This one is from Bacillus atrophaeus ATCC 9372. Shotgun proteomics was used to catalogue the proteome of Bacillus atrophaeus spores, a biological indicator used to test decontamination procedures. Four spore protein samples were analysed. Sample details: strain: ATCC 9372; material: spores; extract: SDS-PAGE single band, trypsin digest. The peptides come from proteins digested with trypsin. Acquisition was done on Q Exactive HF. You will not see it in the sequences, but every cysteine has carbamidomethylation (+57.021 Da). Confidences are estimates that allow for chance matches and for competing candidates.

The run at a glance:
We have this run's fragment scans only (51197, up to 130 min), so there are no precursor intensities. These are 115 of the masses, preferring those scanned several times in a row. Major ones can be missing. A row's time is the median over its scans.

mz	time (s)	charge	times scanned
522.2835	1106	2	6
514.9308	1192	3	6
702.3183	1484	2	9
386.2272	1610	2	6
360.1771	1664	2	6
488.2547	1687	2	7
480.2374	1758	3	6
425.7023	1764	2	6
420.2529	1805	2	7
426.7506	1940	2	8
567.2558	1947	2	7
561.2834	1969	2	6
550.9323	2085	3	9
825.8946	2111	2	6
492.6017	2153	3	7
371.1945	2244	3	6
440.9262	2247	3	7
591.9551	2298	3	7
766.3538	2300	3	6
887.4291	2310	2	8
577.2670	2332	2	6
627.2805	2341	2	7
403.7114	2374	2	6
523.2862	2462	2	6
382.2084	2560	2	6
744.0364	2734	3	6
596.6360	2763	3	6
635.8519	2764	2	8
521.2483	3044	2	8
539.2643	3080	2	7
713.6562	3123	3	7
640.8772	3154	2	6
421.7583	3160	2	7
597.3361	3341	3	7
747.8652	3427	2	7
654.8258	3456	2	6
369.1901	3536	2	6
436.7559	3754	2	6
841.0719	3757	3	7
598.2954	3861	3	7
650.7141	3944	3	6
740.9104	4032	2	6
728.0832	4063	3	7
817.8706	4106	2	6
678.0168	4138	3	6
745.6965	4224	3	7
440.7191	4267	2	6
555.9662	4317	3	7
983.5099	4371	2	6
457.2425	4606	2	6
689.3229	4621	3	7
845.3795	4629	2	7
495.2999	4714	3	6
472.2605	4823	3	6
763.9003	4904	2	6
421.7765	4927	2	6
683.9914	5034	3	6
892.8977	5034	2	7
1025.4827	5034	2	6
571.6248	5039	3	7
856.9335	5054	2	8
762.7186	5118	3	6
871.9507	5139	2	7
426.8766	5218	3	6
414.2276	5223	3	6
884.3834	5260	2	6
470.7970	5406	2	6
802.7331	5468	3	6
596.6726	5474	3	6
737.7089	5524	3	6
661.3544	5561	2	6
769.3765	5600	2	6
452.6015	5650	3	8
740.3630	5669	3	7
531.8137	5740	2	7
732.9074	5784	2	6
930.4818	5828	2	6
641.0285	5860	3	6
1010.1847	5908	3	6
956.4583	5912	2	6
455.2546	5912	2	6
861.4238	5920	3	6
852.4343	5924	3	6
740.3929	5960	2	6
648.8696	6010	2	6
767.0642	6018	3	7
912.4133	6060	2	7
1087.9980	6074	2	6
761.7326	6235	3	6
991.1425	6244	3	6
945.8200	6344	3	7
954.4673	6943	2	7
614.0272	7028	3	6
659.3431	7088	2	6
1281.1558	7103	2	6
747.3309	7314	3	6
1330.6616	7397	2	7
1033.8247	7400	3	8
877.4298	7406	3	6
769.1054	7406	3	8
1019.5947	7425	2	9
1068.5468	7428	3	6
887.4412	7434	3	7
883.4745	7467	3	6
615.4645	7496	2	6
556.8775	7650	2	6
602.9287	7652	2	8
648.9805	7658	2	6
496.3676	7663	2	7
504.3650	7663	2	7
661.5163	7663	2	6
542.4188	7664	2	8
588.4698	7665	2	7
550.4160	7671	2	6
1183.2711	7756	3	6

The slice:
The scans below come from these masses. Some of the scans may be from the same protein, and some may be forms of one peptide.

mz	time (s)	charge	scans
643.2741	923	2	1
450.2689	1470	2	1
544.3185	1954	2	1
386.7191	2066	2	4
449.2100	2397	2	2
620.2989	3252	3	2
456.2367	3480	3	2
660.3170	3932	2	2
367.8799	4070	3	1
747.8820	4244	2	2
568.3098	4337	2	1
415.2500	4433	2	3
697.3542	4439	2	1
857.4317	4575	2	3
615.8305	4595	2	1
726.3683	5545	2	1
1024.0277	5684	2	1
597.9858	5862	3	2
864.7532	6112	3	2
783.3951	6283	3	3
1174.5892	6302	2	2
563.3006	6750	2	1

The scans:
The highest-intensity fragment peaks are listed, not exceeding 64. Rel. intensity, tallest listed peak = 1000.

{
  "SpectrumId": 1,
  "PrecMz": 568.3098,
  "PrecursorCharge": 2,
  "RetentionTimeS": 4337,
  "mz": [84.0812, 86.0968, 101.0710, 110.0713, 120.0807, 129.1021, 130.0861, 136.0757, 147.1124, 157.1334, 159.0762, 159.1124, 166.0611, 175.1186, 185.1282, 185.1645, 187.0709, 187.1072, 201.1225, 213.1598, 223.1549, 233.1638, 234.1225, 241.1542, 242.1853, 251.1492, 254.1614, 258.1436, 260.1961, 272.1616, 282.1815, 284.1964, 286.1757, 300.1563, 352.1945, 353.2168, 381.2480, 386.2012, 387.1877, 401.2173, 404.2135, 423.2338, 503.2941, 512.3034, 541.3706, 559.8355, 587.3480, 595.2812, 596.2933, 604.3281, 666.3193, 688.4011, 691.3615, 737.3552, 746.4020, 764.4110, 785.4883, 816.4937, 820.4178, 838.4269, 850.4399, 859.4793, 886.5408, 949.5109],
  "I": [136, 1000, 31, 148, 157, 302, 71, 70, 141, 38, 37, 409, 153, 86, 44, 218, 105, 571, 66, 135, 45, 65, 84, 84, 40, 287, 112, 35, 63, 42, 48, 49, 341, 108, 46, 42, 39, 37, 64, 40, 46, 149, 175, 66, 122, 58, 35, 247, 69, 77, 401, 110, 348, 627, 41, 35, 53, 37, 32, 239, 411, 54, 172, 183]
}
Peptide: SVVLAAGDTFR
P(correct): 99%
Assignments: y1 = 175.1186; y3 = 423.2338; y5 = 595.2812; y6 = 666.3193; y7 = 737.3552; y8 = 850.4399; y9 = 949.5109; b2 = 187.1072; b3 = 286.1757; b4-H2O = 381.2480; a2 = 159.1124; internal LA-CO = 157.1334; internal LA = 185.1282; internal VL-CO = 185.1645; internal VL = 213.1598; internal VLA = 284.1964; imm. L/I = 86.0968; imm. F = 120.0807

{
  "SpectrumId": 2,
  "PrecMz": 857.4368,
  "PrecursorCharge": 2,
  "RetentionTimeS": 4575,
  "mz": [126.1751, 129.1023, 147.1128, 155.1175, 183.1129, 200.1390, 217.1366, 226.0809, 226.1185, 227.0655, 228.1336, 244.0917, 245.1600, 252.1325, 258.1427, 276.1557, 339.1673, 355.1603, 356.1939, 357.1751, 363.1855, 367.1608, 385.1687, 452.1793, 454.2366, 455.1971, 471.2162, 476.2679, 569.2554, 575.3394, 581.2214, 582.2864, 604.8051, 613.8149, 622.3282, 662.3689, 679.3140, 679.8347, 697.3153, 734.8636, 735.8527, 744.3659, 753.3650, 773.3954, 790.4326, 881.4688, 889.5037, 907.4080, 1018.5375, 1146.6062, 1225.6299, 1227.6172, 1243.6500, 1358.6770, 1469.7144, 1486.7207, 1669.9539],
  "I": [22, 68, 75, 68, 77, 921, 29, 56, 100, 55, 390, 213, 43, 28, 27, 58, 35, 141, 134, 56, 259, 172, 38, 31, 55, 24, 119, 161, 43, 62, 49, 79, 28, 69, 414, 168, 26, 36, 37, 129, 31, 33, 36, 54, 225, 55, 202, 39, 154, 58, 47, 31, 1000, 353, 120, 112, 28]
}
Peptide: NIQDPQEVQSVISEK
P(correct): 99%
Assignments: y1 = 147.1128; y2 = 276.1557; y3 = 363.1855; y4 = 476.2679; y5 = 575.3394; y6 = 662.3689; y7 = 790.4326; y8 = 889.5037; y9 = 1018.5375; y10 = 1146.6062; y11 = 1243.6500; y11^2 = 622.3282; y12 = 1358.6770; y12^2 = 679.8347; y13 = 1486.7207; b2 = 228.1336; b3 = 356.1939; b4 = 471.2162; y1-H2O = 129.1023; y2-H2O = 258.1427; y7-NH3 = 773.3954; y11-H2O = 1225.6299; y11-NH3^2 = 613.8149; y13-NH3 = 1469.7144; y13-H2O^2 = 734.8636; b3-NH3 = 339.1673; b6-NH3 = 679.3140; b8-NH3 = 907.4080; a2 = 200.1390; internal PQ = 226.1185; internal QD = 244.0917; internal PQE = 355.1603; internal IQD = 357.1751; internal PQEVQ = 582.2864

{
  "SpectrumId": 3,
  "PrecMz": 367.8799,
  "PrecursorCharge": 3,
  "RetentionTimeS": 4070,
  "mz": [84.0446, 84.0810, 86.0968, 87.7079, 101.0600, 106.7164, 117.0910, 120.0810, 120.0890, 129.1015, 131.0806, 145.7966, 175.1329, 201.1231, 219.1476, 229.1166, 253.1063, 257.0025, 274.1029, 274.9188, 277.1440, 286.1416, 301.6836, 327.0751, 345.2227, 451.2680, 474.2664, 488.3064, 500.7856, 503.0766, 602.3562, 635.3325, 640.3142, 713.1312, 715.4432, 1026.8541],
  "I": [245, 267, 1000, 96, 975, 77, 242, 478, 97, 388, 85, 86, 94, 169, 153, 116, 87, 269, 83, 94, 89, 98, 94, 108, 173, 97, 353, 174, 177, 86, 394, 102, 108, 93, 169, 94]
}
Peptide: TGDILKELGR
P(correct): 99%
Assignments: y3 = 345.2227; y4 = 474.2664; y5 = 602.3562; y5^2 = 301.6836; y6 = 715.4432; y9^2 = 500.7856; b3 = 274.1029; a2 = 131.0806; imm. E-H2O = 84.0446; imm. K-NH3 = 84.0810; imm. L/I = 86.0968

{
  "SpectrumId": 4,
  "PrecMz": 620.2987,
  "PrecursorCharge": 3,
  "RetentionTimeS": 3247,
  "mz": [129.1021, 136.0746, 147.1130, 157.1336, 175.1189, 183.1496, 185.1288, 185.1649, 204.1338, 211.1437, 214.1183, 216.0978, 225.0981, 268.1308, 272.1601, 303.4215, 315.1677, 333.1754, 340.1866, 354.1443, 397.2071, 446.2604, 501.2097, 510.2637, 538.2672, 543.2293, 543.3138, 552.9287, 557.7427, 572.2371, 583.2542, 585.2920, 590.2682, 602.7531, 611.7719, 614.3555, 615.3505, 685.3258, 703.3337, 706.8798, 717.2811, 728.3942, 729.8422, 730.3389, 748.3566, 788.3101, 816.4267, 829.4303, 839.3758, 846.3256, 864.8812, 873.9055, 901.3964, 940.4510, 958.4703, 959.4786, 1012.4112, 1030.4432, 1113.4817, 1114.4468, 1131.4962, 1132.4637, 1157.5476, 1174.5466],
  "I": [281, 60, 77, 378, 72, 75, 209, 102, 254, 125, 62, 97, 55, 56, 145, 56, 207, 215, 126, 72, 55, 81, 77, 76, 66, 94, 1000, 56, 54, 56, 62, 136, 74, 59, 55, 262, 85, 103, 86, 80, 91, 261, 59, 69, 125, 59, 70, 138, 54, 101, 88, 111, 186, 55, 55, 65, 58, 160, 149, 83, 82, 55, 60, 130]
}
Peptide: LAESHFSEETNAPLEGK
P(correct): 99%
Assignments: y1 = 147.1130; y2 = 204.1338; y3 = 333.1754; y4 = 446.2604; y5 = 543.3138; y5^2 = 272.1601; y6 = 614.3555; y7 = 728.3942; y8 = 829.4303; y9 = 958.4703; y11 = 1174.5466; y13^2 = 729.8422; b2 = 185.1288; b5 = 538.2672; b6 = 685.3258; b8 = 901.3964; b9 = 1030.4432; b10 = 1131.4962; y1-H2O = 129.1021; y3-H2O = 315.1677; y11-NH3 = 1157.5476; y16-NH3^2 = 864.8812; b10-H2O = 1113.4817; a2 = 157.1336; a5 = 510.2637; internal PL-CO = 183.1496; internal PL = 211.1437; internal TN = 216.0978; internal SH = 225.0981; internal PLE = 340.1866; internal PLEG = 397.2071; internal ESHF = 501.2097; y13^2 M+1 = 730.3389; y9 M+1 = 959.4786

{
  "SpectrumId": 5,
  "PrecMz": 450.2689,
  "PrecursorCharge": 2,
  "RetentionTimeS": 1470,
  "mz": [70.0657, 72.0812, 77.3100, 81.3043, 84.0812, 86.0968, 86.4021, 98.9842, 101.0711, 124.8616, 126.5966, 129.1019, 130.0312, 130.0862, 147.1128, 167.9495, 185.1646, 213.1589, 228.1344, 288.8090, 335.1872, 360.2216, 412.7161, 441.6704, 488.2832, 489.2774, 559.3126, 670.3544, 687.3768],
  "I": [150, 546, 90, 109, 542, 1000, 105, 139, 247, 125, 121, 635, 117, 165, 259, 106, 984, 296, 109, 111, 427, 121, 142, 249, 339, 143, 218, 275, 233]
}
Peptide: LVQAGANVK
P(correct): 99%
Assignments: y1 = 147.1128; y3 = 360.2216; y5 = 488.2832; y6 = 559.3126; y7 = 687.3768; b2 = 213.1589; y1-H2O = 129.1019; y1-NH3 = 130.0862; y7-NH3 = 670.3544; a2 = 185.1646; internal VQ = 228.1344; imm. V = 72.0812; imm. K-NH3 = 84.0812; imm. L/I = 86.0968; imm. Q = 101.0711

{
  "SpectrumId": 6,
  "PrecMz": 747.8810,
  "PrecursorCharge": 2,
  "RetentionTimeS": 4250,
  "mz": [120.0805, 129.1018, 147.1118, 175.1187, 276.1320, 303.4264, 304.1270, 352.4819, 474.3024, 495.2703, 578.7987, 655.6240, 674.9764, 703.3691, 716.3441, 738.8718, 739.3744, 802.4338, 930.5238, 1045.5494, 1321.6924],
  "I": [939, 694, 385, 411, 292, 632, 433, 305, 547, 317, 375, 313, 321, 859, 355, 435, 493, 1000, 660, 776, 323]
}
Peptide: SSFQDKVNDLVSR
P(correct): 99%
Assignments: y1 = 175.1187; y4 = 474.3024; y6 = 703.3691; y7 = 802.4338; y8 = 930.5238; y9 = 1045.5494; y10-NH3^2 = 578.7987; b3-H2O = 304.1270; parent-H2O^2 = 738.8718; parent-NH3^2 = 739.3744; internal FQ = 276.1320; imm. F = 120.0805

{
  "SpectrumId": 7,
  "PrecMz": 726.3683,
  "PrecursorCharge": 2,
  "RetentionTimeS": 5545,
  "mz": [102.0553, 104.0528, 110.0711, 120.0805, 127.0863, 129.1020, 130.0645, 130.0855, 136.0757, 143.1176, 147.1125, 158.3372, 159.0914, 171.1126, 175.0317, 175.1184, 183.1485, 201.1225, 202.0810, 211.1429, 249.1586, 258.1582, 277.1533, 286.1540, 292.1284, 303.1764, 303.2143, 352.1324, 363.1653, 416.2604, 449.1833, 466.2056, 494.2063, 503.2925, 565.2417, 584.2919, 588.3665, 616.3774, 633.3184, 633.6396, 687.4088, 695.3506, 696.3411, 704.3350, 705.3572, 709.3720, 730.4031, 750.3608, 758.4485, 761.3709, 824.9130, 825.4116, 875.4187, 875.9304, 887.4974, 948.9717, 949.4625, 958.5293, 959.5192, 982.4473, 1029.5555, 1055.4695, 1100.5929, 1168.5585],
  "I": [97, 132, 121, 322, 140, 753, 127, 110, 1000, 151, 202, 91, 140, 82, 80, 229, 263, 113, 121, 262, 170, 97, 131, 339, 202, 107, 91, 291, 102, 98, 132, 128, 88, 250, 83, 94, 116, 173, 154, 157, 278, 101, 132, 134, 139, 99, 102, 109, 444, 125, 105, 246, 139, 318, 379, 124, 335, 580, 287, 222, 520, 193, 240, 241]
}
Peptide: MGYAAAEAAISLGAR
P(correct): 99%
Assignments: y1 = 175.1184; y3 = 303.1764; y4 = 416.2604; y5 = 503.2925; y6 = 616.3774; y7 = 687.4088; y8 = 758.4485; y9 = 887.4974; y10 = 958.5293; y11 = 1029.5555; y12 = 1100.5929; b3 = 352.1324; b5 = 494.2063; b6 = 565.2417; y3-NH3 = 286.1540; internal LG-CO = 143.1176; internal LG = 171.1126; internal IS = 201.1225; internal GYA = 292.1284; internal GYAA = 363.1653; imm. E = 102.0553; imm. M = 104.0528; imm. Y = 136.0757

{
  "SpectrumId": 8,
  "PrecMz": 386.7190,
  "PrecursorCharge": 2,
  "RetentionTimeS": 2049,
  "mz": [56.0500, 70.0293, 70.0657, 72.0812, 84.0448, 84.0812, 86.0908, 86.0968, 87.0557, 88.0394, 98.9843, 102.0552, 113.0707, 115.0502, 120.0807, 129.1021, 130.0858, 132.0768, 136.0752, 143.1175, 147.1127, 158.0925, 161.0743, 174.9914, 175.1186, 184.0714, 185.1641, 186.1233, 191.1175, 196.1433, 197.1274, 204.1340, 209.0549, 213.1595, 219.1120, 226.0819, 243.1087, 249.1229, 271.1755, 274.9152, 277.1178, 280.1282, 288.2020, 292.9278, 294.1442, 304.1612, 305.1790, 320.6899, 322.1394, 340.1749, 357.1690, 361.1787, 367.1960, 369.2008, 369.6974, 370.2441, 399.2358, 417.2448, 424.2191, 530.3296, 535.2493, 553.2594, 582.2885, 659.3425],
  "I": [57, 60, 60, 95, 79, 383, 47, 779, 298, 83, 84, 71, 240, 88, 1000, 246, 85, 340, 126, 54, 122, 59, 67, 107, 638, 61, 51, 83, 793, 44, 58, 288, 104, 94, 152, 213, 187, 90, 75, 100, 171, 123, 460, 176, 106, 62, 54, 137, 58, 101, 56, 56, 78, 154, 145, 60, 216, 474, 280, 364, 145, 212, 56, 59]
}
Peptide: unknown

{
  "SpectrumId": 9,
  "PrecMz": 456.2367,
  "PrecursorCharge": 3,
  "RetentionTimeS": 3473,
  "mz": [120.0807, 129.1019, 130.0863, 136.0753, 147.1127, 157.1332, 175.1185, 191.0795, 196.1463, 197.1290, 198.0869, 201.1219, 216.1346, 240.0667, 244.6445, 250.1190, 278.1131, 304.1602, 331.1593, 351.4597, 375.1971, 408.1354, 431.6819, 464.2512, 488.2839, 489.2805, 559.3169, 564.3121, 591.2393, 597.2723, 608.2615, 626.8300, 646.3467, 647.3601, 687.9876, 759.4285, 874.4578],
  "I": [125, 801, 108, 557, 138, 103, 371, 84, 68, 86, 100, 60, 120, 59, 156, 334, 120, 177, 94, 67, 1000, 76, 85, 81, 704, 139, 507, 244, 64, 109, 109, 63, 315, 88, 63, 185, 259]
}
Peptide: NYSKDLSALAER
P(correct): 99%
Assignments: y1 = 175.1185; y2 = 304.1602; y3 = 375.1971; y4 = 488.2839; y4^2 = 244.6445; y5 = 559.3169; y6 = 646.3467; y7 = 759.4285; y8 = 874.4578; y11^2 = 626.8300; b2 = 278.1131; b5 = 608.2615; b5-NH3 = 591.2393; a2 = 250.1190; internal LS = 201.1219; internal SK = 216.1346; internal SKD = 331.1593; imm. Y = 136.0753

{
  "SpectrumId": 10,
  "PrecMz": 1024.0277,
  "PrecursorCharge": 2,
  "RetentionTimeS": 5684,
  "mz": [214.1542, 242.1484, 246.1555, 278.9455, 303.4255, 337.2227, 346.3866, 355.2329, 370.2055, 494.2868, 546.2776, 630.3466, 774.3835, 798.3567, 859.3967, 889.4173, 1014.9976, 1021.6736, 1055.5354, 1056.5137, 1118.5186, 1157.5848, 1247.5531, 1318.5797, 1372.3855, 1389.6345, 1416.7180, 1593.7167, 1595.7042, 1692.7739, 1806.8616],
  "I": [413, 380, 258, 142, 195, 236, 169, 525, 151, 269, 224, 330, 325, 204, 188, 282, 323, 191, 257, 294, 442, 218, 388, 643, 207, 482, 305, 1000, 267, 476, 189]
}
Peptide: QILVGFAAETQDVEHYAR
P(correct): 90%
Assignments: y2 = 246.1555; y4 = 546.2776; y6 = 774.3835; y7 = 889.4173; y9 = 1118.5186; y10 = 1247.5531; y11 = 1318.5797; y12 = 1389.6345; y14 = 1593.7167; y15 = 1692.7739; b2 = 242.1484; b3 = 355.2329; b3-H2O = 337.2227; a2 = 214.1542; parent-H2O^2 = 1014.9976

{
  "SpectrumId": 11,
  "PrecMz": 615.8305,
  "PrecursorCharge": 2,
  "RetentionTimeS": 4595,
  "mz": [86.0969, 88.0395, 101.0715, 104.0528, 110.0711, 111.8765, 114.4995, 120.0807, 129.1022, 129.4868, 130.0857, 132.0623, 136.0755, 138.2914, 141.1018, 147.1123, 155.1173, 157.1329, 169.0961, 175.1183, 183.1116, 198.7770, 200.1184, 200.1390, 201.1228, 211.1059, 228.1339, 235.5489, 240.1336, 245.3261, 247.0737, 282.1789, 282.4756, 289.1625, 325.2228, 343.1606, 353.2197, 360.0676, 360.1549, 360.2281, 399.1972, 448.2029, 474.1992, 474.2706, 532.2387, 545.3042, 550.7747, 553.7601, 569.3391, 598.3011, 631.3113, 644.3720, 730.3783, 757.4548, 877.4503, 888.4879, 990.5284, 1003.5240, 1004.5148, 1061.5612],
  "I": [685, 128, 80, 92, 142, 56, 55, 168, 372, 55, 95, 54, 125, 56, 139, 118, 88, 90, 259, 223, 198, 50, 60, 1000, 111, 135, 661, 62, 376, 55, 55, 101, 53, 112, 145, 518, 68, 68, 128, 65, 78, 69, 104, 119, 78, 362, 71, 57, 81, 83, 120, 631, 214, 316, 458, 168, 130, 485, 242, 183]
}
Peptide: NLDMIVANNVK
P(correct): 99%
Assignments: y1 = 147.1123; y3 = 360.2281; y4 = 474.2706; y5 = 545.3042; y6 = 644.3720; y7 = 757.4548; y8 = 888.4879; y9 = 1003.5240; b2 = 228.1339; b3 = 343.1606; b4 = 474.1992; y1-H2O = 129.1022; y1-NH3 = 130.0857; b2-NH3 = 211.1059; a2 = 200.1390; internal DM = 247.0737; internal VANN = 399.1972; imm. L/I = 86.0969; imm. D = 88.0395; imm. M = 104.0528

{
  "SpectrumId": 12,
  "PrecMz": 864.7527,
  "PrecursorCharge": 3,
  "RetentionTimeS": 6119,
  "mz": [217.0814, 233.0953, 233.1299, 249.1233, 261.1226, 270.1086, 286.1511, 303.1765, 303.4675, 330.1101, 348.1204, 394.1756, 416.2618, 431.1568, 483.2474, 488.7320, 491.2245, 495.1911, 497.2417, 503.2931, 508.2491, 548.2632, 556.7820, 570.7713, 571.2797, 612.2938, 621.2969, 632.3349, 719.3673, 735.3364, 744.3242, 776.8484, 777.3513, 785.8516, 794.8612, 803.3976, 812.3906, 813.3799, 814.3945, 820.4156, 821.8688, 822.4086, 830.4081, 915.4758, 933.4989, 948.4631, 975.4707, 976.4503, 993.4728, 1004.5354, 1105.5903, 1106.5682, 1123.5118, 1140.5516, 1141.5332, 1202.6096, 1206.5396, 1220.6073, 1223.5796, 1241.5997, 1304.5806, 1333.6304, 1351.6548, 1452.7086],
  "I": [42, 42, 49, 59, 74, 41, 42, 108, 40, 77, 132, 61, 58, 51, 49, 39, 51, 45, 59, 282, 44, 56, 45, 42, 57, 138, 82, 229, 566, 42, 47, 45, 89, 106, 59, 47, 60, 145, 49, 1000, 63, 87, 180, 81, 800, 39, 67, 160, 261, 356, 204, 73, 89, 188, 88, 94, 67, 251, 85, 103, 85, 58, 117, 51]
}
Peptide: QELHGPPAYFTMDTALTSESIQR
P(correct): 99%
Assignments: y2 = 303.1765; y3 = 416.2618; y4 = 503.2931; y5 = 632.3349; y6 = 719.3673; y7 = 820.4156; y8 = 933.4989; y9 = 1004.5354; y10 = 1105.5903; y11 = 1220.6073; y12 = 1351.6548; y13 = 1452.7086; b4 = 508.2491; b8 = 830.4081; b9 = 993.4728; b9^2 = 497.2417; b10 = 1140.5516; b10^2 = 570.7713; b11 = 1241.5997; b11^2 = 621.2969; b13^2 = 744.3242; b14^2 = 794.8612; y2-NH3 = 286.1511; y7-NH3 = 803.3976; y8-H2O = 915.4758; y11-H2O = 1202.6096; y12-H2O = 1333.6304; b4-NH3 = 491.2245; b8-H2O = 812.3906; b8-NH3 = 813.3799; b9-H2O = 975.4707; b9-NH3 = 976.4503; b9-NH3^2 = 488.7320; b10-NH3 = 1123.5118; b11-H2O = 1223.5796; b11-H2O^2 = 612.2938; b13-H2O^2 = 735.3364; b14-H2O^2 = 785.8516; b15-NH3^2 = 821.8688; internal DT = 217.0814; internal TM = 233.0953; internal FT = 249.1233; internal TMD-H2O = 330.1101; internal TMD = 348.1204; internal FTMD = 495.1911

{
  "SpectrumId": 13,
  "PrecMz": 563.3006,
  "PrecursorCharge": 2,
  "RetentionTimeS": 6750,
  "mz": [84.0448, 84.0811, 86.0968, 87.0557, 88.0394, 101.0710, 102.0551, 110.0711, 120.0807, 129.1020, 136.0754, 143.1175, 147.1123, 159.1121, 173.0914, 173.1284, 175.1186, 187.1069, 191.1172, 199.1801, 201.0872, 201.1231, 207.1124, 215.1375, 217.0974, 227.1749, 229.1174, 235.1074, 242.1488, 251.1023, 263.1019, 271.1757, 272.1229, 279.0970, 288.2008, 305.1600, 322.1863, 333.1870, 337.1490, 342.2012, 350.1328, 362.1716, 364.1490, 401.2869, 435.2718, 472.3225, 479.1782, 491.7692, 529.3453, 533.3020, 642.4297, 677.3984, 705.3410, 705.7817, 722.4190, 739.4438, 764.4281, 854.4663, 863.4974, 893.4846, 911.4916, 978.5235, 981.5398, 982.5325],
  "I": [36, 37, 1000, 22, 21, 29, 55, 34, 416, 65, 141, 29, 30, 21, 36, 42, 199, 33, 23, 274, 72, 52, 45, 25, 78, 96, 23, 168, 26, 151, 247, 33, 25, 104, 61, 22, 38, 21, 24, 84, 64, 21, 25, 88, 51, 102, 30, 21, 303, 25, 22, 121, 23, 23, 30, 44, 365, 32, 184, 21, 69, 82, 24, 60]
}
Peptide: FDVSLEIFR
P(correct): 99%
Assignments: y1 = 175.1186; y2 = 322.1863; y3 = 435.2718; y5 = 677.3984; y6 = 764.4281; y7 = 863.4974; y8 = 978.5235; b2 = 263.1019; b3 = 362.1716; y2-NH3 = 305.1600; a2 = 235.1074; internal VS-CO = 159.1121; internal SL-CO = 173.1284; internal VS = 187.1069; internal SL = 201.1231; imm. E-H2O = 84.0448; imm. L/I = 86.0968; imm. D = 88.0394; imm. E = 102.0551; imm. F = 120.0807

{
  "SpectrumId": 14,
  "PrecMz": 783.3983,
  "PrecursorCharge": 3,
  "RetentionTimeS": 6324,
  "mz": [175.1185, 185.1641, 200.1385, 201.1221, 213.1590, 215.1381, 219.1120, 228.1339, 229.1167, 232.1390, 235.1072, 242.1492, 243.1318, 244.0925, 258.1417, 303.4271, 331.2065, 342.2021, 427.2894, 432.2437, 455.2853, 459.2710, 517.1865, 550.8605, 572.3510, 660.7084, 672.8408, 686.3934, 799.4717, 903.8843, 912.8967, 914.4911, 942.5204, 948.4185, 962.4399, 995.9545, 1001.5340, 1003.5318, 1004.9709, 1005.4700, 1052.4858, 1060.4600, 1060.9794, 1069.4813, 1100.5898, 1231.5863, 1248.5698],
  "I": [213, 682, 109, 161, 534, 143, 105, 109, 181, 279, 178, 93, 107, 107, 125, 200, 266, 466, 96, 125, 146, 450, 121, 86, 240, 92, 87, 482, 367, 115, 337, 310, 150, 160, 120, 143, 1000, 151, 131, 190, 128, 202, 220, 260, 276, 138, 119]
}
Peptide: LVEIYNSGDEQVSDLNIQVGR
P(correct): 99%
Assignments: y1 = 175.1185; y2 = 232.1390; y3 = 331.2065; y4 = 459.2710; y5 = 572.3510; y6 = 686.3934; y7 = 799.4717; y8 = 914.4911; y9 = 1001.5340; y10 = 1100.5898; b2 = 213.1590; b3 = 342.2021; b4 = 455.2853; b11 = 1248.5698; a2 = 185.1641; a4 = 427.2894; internal QV-CO = 200.1385; internal VE-CO = 201.1221; internal EI-CO = 215.1381; internal QV = 228.1339; internal VE = 229.1167; internal IQ = 242.1492; internal EI = 243.1318

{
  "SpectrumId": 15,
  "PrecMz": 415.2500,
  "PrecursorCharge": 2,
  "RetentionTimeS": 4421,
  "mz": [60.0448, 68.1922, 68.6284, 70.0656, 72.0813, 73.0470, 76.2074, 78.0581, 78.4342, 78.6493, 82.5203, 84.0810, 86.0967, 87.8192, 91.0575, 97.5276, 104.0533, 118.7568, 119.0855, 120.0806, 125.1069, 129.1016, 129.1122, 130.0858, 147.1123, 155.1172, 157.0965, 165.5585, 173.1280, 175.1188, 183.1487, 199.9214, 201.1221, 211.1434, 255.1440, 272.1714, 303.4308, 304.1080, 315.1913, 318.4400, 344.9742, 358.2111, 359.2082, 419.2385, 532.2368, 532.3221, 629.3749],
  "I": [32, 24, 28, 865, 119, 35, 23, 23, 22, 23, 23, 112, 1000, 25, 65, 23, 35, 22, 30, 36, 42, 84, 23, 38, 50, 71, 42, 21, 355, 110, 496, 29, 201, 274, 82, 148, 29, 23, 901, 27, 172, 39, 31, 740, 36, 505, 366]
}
Peptide: LSPLFPR
P(correct): 99%
Assignments: y1 = 175.1188; y2 = 272.1714; y3 = 419.2385; y4 = 532.3221; y5 = 629.3749; y5^2 = 315.1913; b2 = 201.1221; y2-NH3 = 255.1440; a2 = 173.1280; internal PL-CO = 183.1487; internal PL = 211.1434; internal PLF = 358.2111; imm. S = 60.0448; imm. P = 70.0656; imm. L/I = 86.0967; imm. F = 120.0806; imm. R = 129.1122

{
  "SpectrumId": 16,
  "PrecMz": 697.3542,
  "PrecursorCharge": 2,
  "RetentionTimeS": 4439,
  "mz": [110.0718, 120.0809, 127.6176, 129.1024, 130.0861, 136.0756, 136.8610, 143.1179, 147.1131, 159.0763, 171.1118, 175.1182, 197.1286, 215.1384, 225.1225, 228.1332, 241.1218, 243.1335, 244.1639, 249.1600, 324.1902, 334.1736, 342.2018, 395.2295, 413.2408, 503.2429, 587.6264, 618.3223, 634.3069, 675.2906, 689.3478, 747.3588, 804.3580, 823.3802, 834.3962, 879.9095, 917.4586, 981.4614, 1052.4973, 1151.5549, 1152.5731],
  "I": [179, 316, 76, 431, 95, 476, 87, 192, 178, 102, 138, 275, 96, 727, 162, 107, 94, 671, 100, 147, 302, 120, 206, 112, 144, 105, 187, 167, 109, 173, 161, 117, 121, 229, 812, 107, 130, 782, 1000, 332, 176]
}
Peptide: EIVAFSEQSVER
P(correct): 99%
Assignments: y1 = 175.1182; y5 = 618.3223; y6 = 747.3588; y7 = 834.3962; y8 = 981.4614; y9 = 1052.4973; y10 = 1151.5549; b2 = 243.1335; b3 = 342.2018; b4 = 413.2408; b2-H2O = 225.1225; b3-H2O = 324.1902; b4-H2O = 395.2295; a2 = 215.1384; internal VA-CO = 143.1179; internal VA = 171.1118; imm. F = 120.0809

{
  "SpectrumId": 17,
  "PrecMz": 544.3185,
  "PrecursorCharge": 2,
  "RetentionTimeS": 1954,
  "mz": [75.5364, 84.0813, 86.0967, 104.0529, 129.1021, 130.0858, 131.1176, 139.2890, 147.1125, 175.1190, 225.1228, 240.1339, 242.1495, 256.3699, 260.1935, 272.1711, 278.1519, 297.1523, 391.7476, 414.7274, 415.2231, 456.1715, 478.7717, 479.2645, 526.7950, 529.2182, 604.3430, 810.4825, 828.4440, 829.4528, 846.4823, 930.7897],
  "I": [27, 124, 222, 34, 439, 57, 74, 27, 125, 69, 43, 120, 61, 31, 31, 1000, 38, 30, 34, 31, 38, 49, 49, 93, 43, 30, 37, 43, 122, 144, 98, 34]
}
Peptide: LQNKVNLMK
P(correct): 99%
Assignments: y1 = 147.1125; y2 = 278.1519; y5 = 604.3430; y7 = 846.4823; b2 = 242.1495; b7 = 810.4825; y1-H2O = 129.1021; y1-NH3 = 130.0858; y7-NH3 = 829.4528; y8-NH3^2 = 479.2645; b2-NH3 = 225.1228; imm. K-NH3 = 84.0813; imm. L/I = 86.0967; imm. M = 104.0529

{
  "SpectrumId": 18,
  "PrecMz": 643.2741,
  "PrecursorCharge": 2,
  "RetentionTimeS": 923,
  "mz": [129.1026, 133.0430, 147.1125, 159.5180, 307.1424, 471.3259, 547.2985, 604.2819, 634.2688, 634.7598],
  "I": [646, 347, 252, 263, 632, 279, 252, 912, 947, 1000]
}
Peptide: QRFGDNCTCK
P(correct): 90%
Assignments: y1 = 147.1125; y2 = 307.1424; b5 = 604.2819; y1-H2O = 129.1026; parent-H2O^2 = 634.2688; parent-NH3^2 = 634.7598; imm. C(cam) = 133.0430

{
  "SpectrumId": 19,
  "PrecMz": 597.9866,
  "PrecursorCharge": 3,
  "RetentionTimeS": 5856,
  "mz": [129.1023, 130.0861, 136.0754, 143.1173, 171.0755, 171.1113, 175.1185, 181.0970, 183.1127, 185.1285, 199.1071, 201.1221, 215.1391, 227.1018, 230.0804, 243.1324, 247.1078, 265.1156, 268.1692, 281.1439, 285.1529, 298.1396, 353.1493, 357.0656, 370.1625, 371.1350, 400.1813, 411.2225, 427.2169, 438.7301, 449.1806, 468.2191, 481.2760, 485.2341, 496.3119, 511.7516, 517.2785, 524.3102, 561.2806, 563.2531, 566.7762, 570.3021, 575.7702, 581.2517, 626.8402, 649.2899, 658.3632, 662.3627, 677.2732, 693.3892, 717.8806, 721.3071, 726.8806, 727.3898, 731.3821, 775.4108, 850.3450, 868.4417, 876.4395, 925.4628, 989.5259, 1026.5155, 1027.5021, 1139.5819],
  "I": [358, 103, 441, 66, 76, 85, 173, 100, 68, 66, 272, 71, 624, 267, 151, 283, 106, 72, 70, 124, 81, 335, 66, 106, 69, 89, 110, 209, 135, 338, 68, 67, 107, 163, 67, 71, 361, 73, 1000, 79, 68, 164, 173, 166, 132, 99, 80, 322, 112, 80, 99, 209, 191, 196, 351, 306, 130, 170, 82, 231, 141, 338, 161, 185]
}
Peptide: LEPEALLTGHGIPMTGR
P(correct): 99%
Assignments: y1 = 175.1185; y5 = 561.2806; y5^2 = 281.1439; y7 = 731.3821; y8 = 868.4417; y9 = 925.4628; y10 = 1026.5155; y11 = 1139.5819; y11^2 = 570.3021; y12^2 = 626.8402; y13^2 = 662.3627; y14^2 = 726.8806; y15^2 = 775.4108; y15^3 = 517.2785; b2 = 243.1324; y14-H2O^2 = 717.8806; a2 = 215.1391; internal GI-CO = 143.1173; internal GI = 171.1113; internal AL = 185.1285; internal EP-CO = 199.1071; internal EP = 227.1018; internal PEA = 298.1396; internal PEAL = 411.2225

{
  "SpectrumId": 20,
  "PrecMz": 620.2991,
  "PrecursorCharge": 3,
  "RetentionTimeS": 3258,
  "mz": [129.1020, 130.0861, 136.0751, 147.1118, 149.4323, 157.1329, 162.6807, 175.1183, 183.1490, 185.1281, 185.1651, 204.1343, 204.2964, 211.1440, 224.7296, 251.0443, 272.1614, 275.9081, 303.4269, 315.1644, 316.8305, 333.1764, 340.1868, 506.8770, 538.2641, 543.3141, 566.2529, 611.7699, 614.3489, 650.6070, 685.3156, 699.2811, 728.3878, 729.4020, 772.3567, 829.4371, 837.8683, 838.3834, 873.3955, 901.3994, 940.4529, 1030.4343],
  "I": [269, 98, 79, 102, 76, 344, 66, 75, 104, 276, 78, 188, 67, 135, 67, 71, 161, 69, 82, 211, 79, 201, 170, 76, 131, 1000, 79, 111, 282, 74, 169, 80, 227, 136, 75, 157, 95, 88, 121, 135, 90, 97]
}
The same precursor as scan 4 and at about the same time. Shared peaks include that scan's y1, y2, y3, y5, y5^2, y6, y7 and y8.
Peptide: LAESHFSEETNAPLEGK
P(correct): 99%
Assignments: y1 = 147.1118; y2 = 204.1343; y3 = 333.1764; y5 = 543.3141; y5^2 = 272.1614; y6 = 614.3489; y7 = 728.3878; y8 = 829.4371; y15^2 = 837.8683; y16^2 = 873.3955; b2 = 185.1281; b5 = 538.2641; b7 = 772.3567; b8 = 901.3994; b9 = 1030.4343; b10^2 = 566.2529; y1-H2O = 129.1020; y1-NH3 = 130.0861; y3-H2O = 315.1644; a2 = 157.1329; internal PL-CO = 183.1490; internal PL = 211.1440; internal PLE = 340.1868

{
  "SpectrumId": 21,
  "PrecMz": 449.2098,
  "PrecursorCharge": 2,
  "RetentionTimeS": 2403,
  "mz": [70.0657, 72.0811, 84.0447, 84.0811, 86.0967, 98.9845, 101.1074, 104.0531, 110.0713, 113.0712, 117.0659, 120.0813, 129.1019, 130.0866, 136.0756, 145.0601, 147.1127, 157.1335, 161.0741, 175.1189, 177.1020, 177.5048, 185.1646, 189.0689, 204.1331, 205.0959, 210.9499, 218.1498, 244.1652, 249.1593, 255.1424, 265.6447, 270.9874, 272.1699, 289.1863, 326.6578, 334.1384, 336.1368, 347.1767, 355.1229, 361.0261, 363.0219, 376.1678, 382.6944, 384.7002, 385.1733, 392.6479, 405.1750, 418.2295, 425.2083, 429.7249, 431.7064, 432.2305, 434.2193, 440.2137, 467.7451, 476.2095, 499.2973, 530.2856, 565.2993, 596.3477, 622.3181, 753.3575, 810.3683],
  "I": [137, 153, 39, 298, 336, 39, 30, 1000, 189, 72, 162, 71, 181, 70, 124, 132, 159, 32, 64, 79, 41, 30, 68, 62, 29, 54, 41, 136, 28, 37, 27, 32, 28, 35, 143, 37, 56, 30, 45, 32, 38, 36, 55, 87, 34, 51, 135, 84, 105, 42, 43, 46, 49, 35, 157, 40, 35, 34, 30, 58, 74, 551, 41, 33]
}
Peptide: SGMGFEAAK
P(correct): 99%
Assignments: y1 = 147.1127; y2 = 218.1498; y3 = 289.1863; y4 = 418.2295; y5 = 565.2993; y6 = 622.3181; y7 = 753.3575; b2 = 145.0601; y1-H2O = 129.1019; y1-NH3 = 130.0866; a2 = 117.0659; internal GM-CO = 161.0741; internal GF-CO = 177.1020; internal GM = 189.0689; internal GF = 205.0959; internal GFE = 334.1384; internal MGF = 336.1368; internal GFEA = 405.1750; imm. E-H2O = 84.0447; imm. K-NH3 = 84.0811; imm. K = 101.1074; imm. M = 104.0531; imm. F = 120.0813

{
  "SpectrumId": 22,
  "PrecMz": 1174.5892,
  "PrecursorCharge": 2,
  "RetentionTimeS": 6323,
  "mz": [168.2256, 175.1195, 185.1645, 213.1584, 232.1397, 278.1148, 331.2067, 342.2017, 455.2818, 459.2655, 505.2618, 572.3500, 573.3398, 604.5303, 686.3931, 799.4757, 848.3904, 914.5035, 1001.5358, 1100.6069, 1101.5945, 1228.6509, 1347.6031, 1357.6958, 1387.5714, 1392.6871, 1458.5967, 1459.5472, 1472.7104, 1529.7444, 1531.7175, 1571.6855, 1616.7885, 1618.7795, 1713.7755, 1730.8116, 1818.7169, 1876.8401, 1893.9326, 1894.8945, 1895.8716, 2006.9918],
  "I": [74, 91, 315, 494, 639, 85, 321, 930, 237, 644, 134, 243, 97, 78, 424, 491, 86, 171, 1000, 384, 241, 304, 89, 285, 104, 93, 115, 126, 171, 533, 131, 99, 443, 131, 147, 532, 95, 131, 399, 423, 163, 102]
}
The same neutral mass as scan 14, at another charge and at about the same time. Recurring here: scan 14's y3, y4, y5, y6, y7, y8, y9 and y10.
Peptide: LVEIYNSGDEQVSDLNIQVGR
P(correct): 99%
Assignments: y1 = 175.1195; y2 = 232.1397; y3 = 331.2067; y4 = 459.2655; y5 = 572.3500; y6 = 686.3931; y7 = 799.4757; y8 = 914.5035; y9 = 1001.5358; y10 = 1100.6069; y11 = 1228.6509; y12 = 1357.6958; y13 = 1472.7104; y14 = 1529.7444; y15 = 1616.7885; y16 = 1730.8116; y18 = 2006.9918; b2 = 213.1584; b3 = 342.2017; b4 = 455.2818; y16-NH3 = 1713.7755; y17-NH3 = 1876.8401; b14-H2O = 1531.7175; a2 = 185.1645; internal YN = 278.1148; internal VEIY = 505.2618

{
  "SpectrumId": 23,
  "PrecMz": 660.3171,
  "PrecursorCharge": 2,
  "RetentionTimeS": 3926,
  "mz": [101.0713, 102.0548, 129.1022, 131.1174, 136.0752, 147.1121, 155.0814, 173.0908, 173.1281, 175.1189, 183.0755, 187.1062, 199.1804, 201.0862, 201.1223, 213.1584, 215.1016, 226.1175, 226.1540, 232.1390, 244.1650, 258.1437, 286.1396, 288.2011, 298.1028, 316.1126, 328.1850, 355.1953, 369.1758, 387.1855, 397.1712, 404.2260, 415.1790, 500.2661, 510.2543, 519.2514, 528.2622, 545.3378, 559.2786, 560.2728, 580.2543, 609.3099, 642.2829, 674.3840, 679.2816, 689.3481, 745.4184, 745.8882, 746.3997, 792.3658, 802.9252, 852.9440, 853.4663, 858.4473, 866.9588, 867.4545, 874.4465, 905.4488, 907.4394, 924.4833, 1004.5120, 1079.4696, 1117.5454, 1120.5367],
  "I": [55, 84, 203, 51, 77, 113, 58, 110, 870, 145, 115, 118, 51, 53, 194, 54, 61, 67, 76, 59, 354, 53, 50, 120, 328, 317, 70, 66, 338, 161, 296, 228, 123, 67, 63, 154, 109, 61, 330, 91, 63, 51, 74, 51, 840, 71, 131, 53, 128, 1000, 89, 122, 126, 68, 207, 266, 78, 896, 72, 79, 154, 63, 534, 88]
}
Peptide: EADVLICDTAGR
P(correct): 99%
Assignments: y1 = 175.1189; y2 = 232.1390; y4 = 404.2260; y5 = 519.2514; y6 = 679.2816; y7 = 792.3658; y8 = 905.4488; y9 = 1004.5120; y10^2 = 560.2728; b2 = 201.0862; b3 = 316.1126; b4 = 415.1790; b5 = 528.2622; b2-H2O = 183.0755; b3-H2O = 298.1028; b4-H2O = 397.1712; b5-H2O = 510.2543; a1 = 102.0548; a2 = 173.0908; a4 = 387.1855; a5 = 500.2661; internal DV-CO = 187.1062; internal VL = 213.1584; internal DV = 215.1016; internal ADV = 286.1396; internal DVL = 328.1850

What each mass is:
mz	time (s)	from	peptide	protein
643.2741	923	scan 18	QRFGDNCTCK	Metal-dependent hydrolase (A0ABM5LTS1)
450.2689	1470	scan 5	LVQAGANVK	coaBC
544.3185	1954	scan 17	LQNKVNLMK	ftsY
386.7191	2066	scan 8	unassigned	-
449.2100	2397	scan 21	SGMGFEAAK	Metal-dependent hydrolase (A0ABM5LTS1)
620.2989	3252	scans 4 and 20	LAESHFSEETNAPLEGK	coaBC
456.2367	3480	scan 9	NYSKDLSALAER	Metal-dependent hydrolase (A0ABM5LTS1)
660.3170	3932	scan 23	EADVLICDTAGR	ftsY
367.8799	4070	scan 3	TGDILKELGR	coaBC
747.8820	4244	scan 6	SSFQDKVNDLVSR	ftsY
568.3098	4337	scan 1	SVVLAAGDTFR	ftsY
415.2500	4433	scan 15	LSPLFPR	Metal-dependent hydrolase (A0ABM5LTS1)
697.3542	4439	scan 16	EIVAFSEQSVER	coaBC
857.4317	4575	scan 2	NIQDPQEVQSVISEK	ftsY
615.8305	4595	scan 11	NLDMIVANNVK	coaBC
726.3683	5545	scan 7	MGYAAAEAAISLGAR	coaBC
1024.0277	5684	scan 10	QILVGFAAETQDVEHYAR	coaBC
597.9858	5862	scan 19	LEPEALLTGHGIPMTGR	Metal-dependent hydrolase (A0ABM5LTS1)
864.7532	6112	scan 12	QELHGPPAYFTMDTALTSESIQR	Metal-dependent hydrolase (A0ABM5LTS1)
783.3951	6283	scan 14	LVEIYNSGDEQVSDLNIQVGR	ftsY
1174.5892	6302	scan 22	LVEIYNSGDEQVSDLNIQVGR	ftsY
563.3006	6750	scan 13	FDVSLEIFR	coaBC

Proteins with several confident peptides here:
- Scans 1, 2, 6, 14, 17, 22 and 23: 6 peptides of Signal recognition particle receptor FtsY (ftsY, A0ABM5LWI3). These scans cover residues 31-43, 84-119, 150-160 and 202-222 of its 329 residues.
- Scans 3, 4, 5, 7, 10, 11, 13, 16 and 20: 8 peptides of Coenzyme A biosynthesis bifunctional protein CoaBC (coaBC, A0ABN3Z8F5). These scans cover residues 27-35, 174-190, 217-231, 306-315, 320-337, 344-354 and 385-405 of its 406 residues.
- Scans 9, 12, 15, 18, 19 and 21: 6 peptides of Metal-dependent hydrolase (BATR1942_01415, A0ABM5LTS1). These scans cover residues 13-21, 65-74, 131-137, 206-228 and 232-260 of its 265 residues.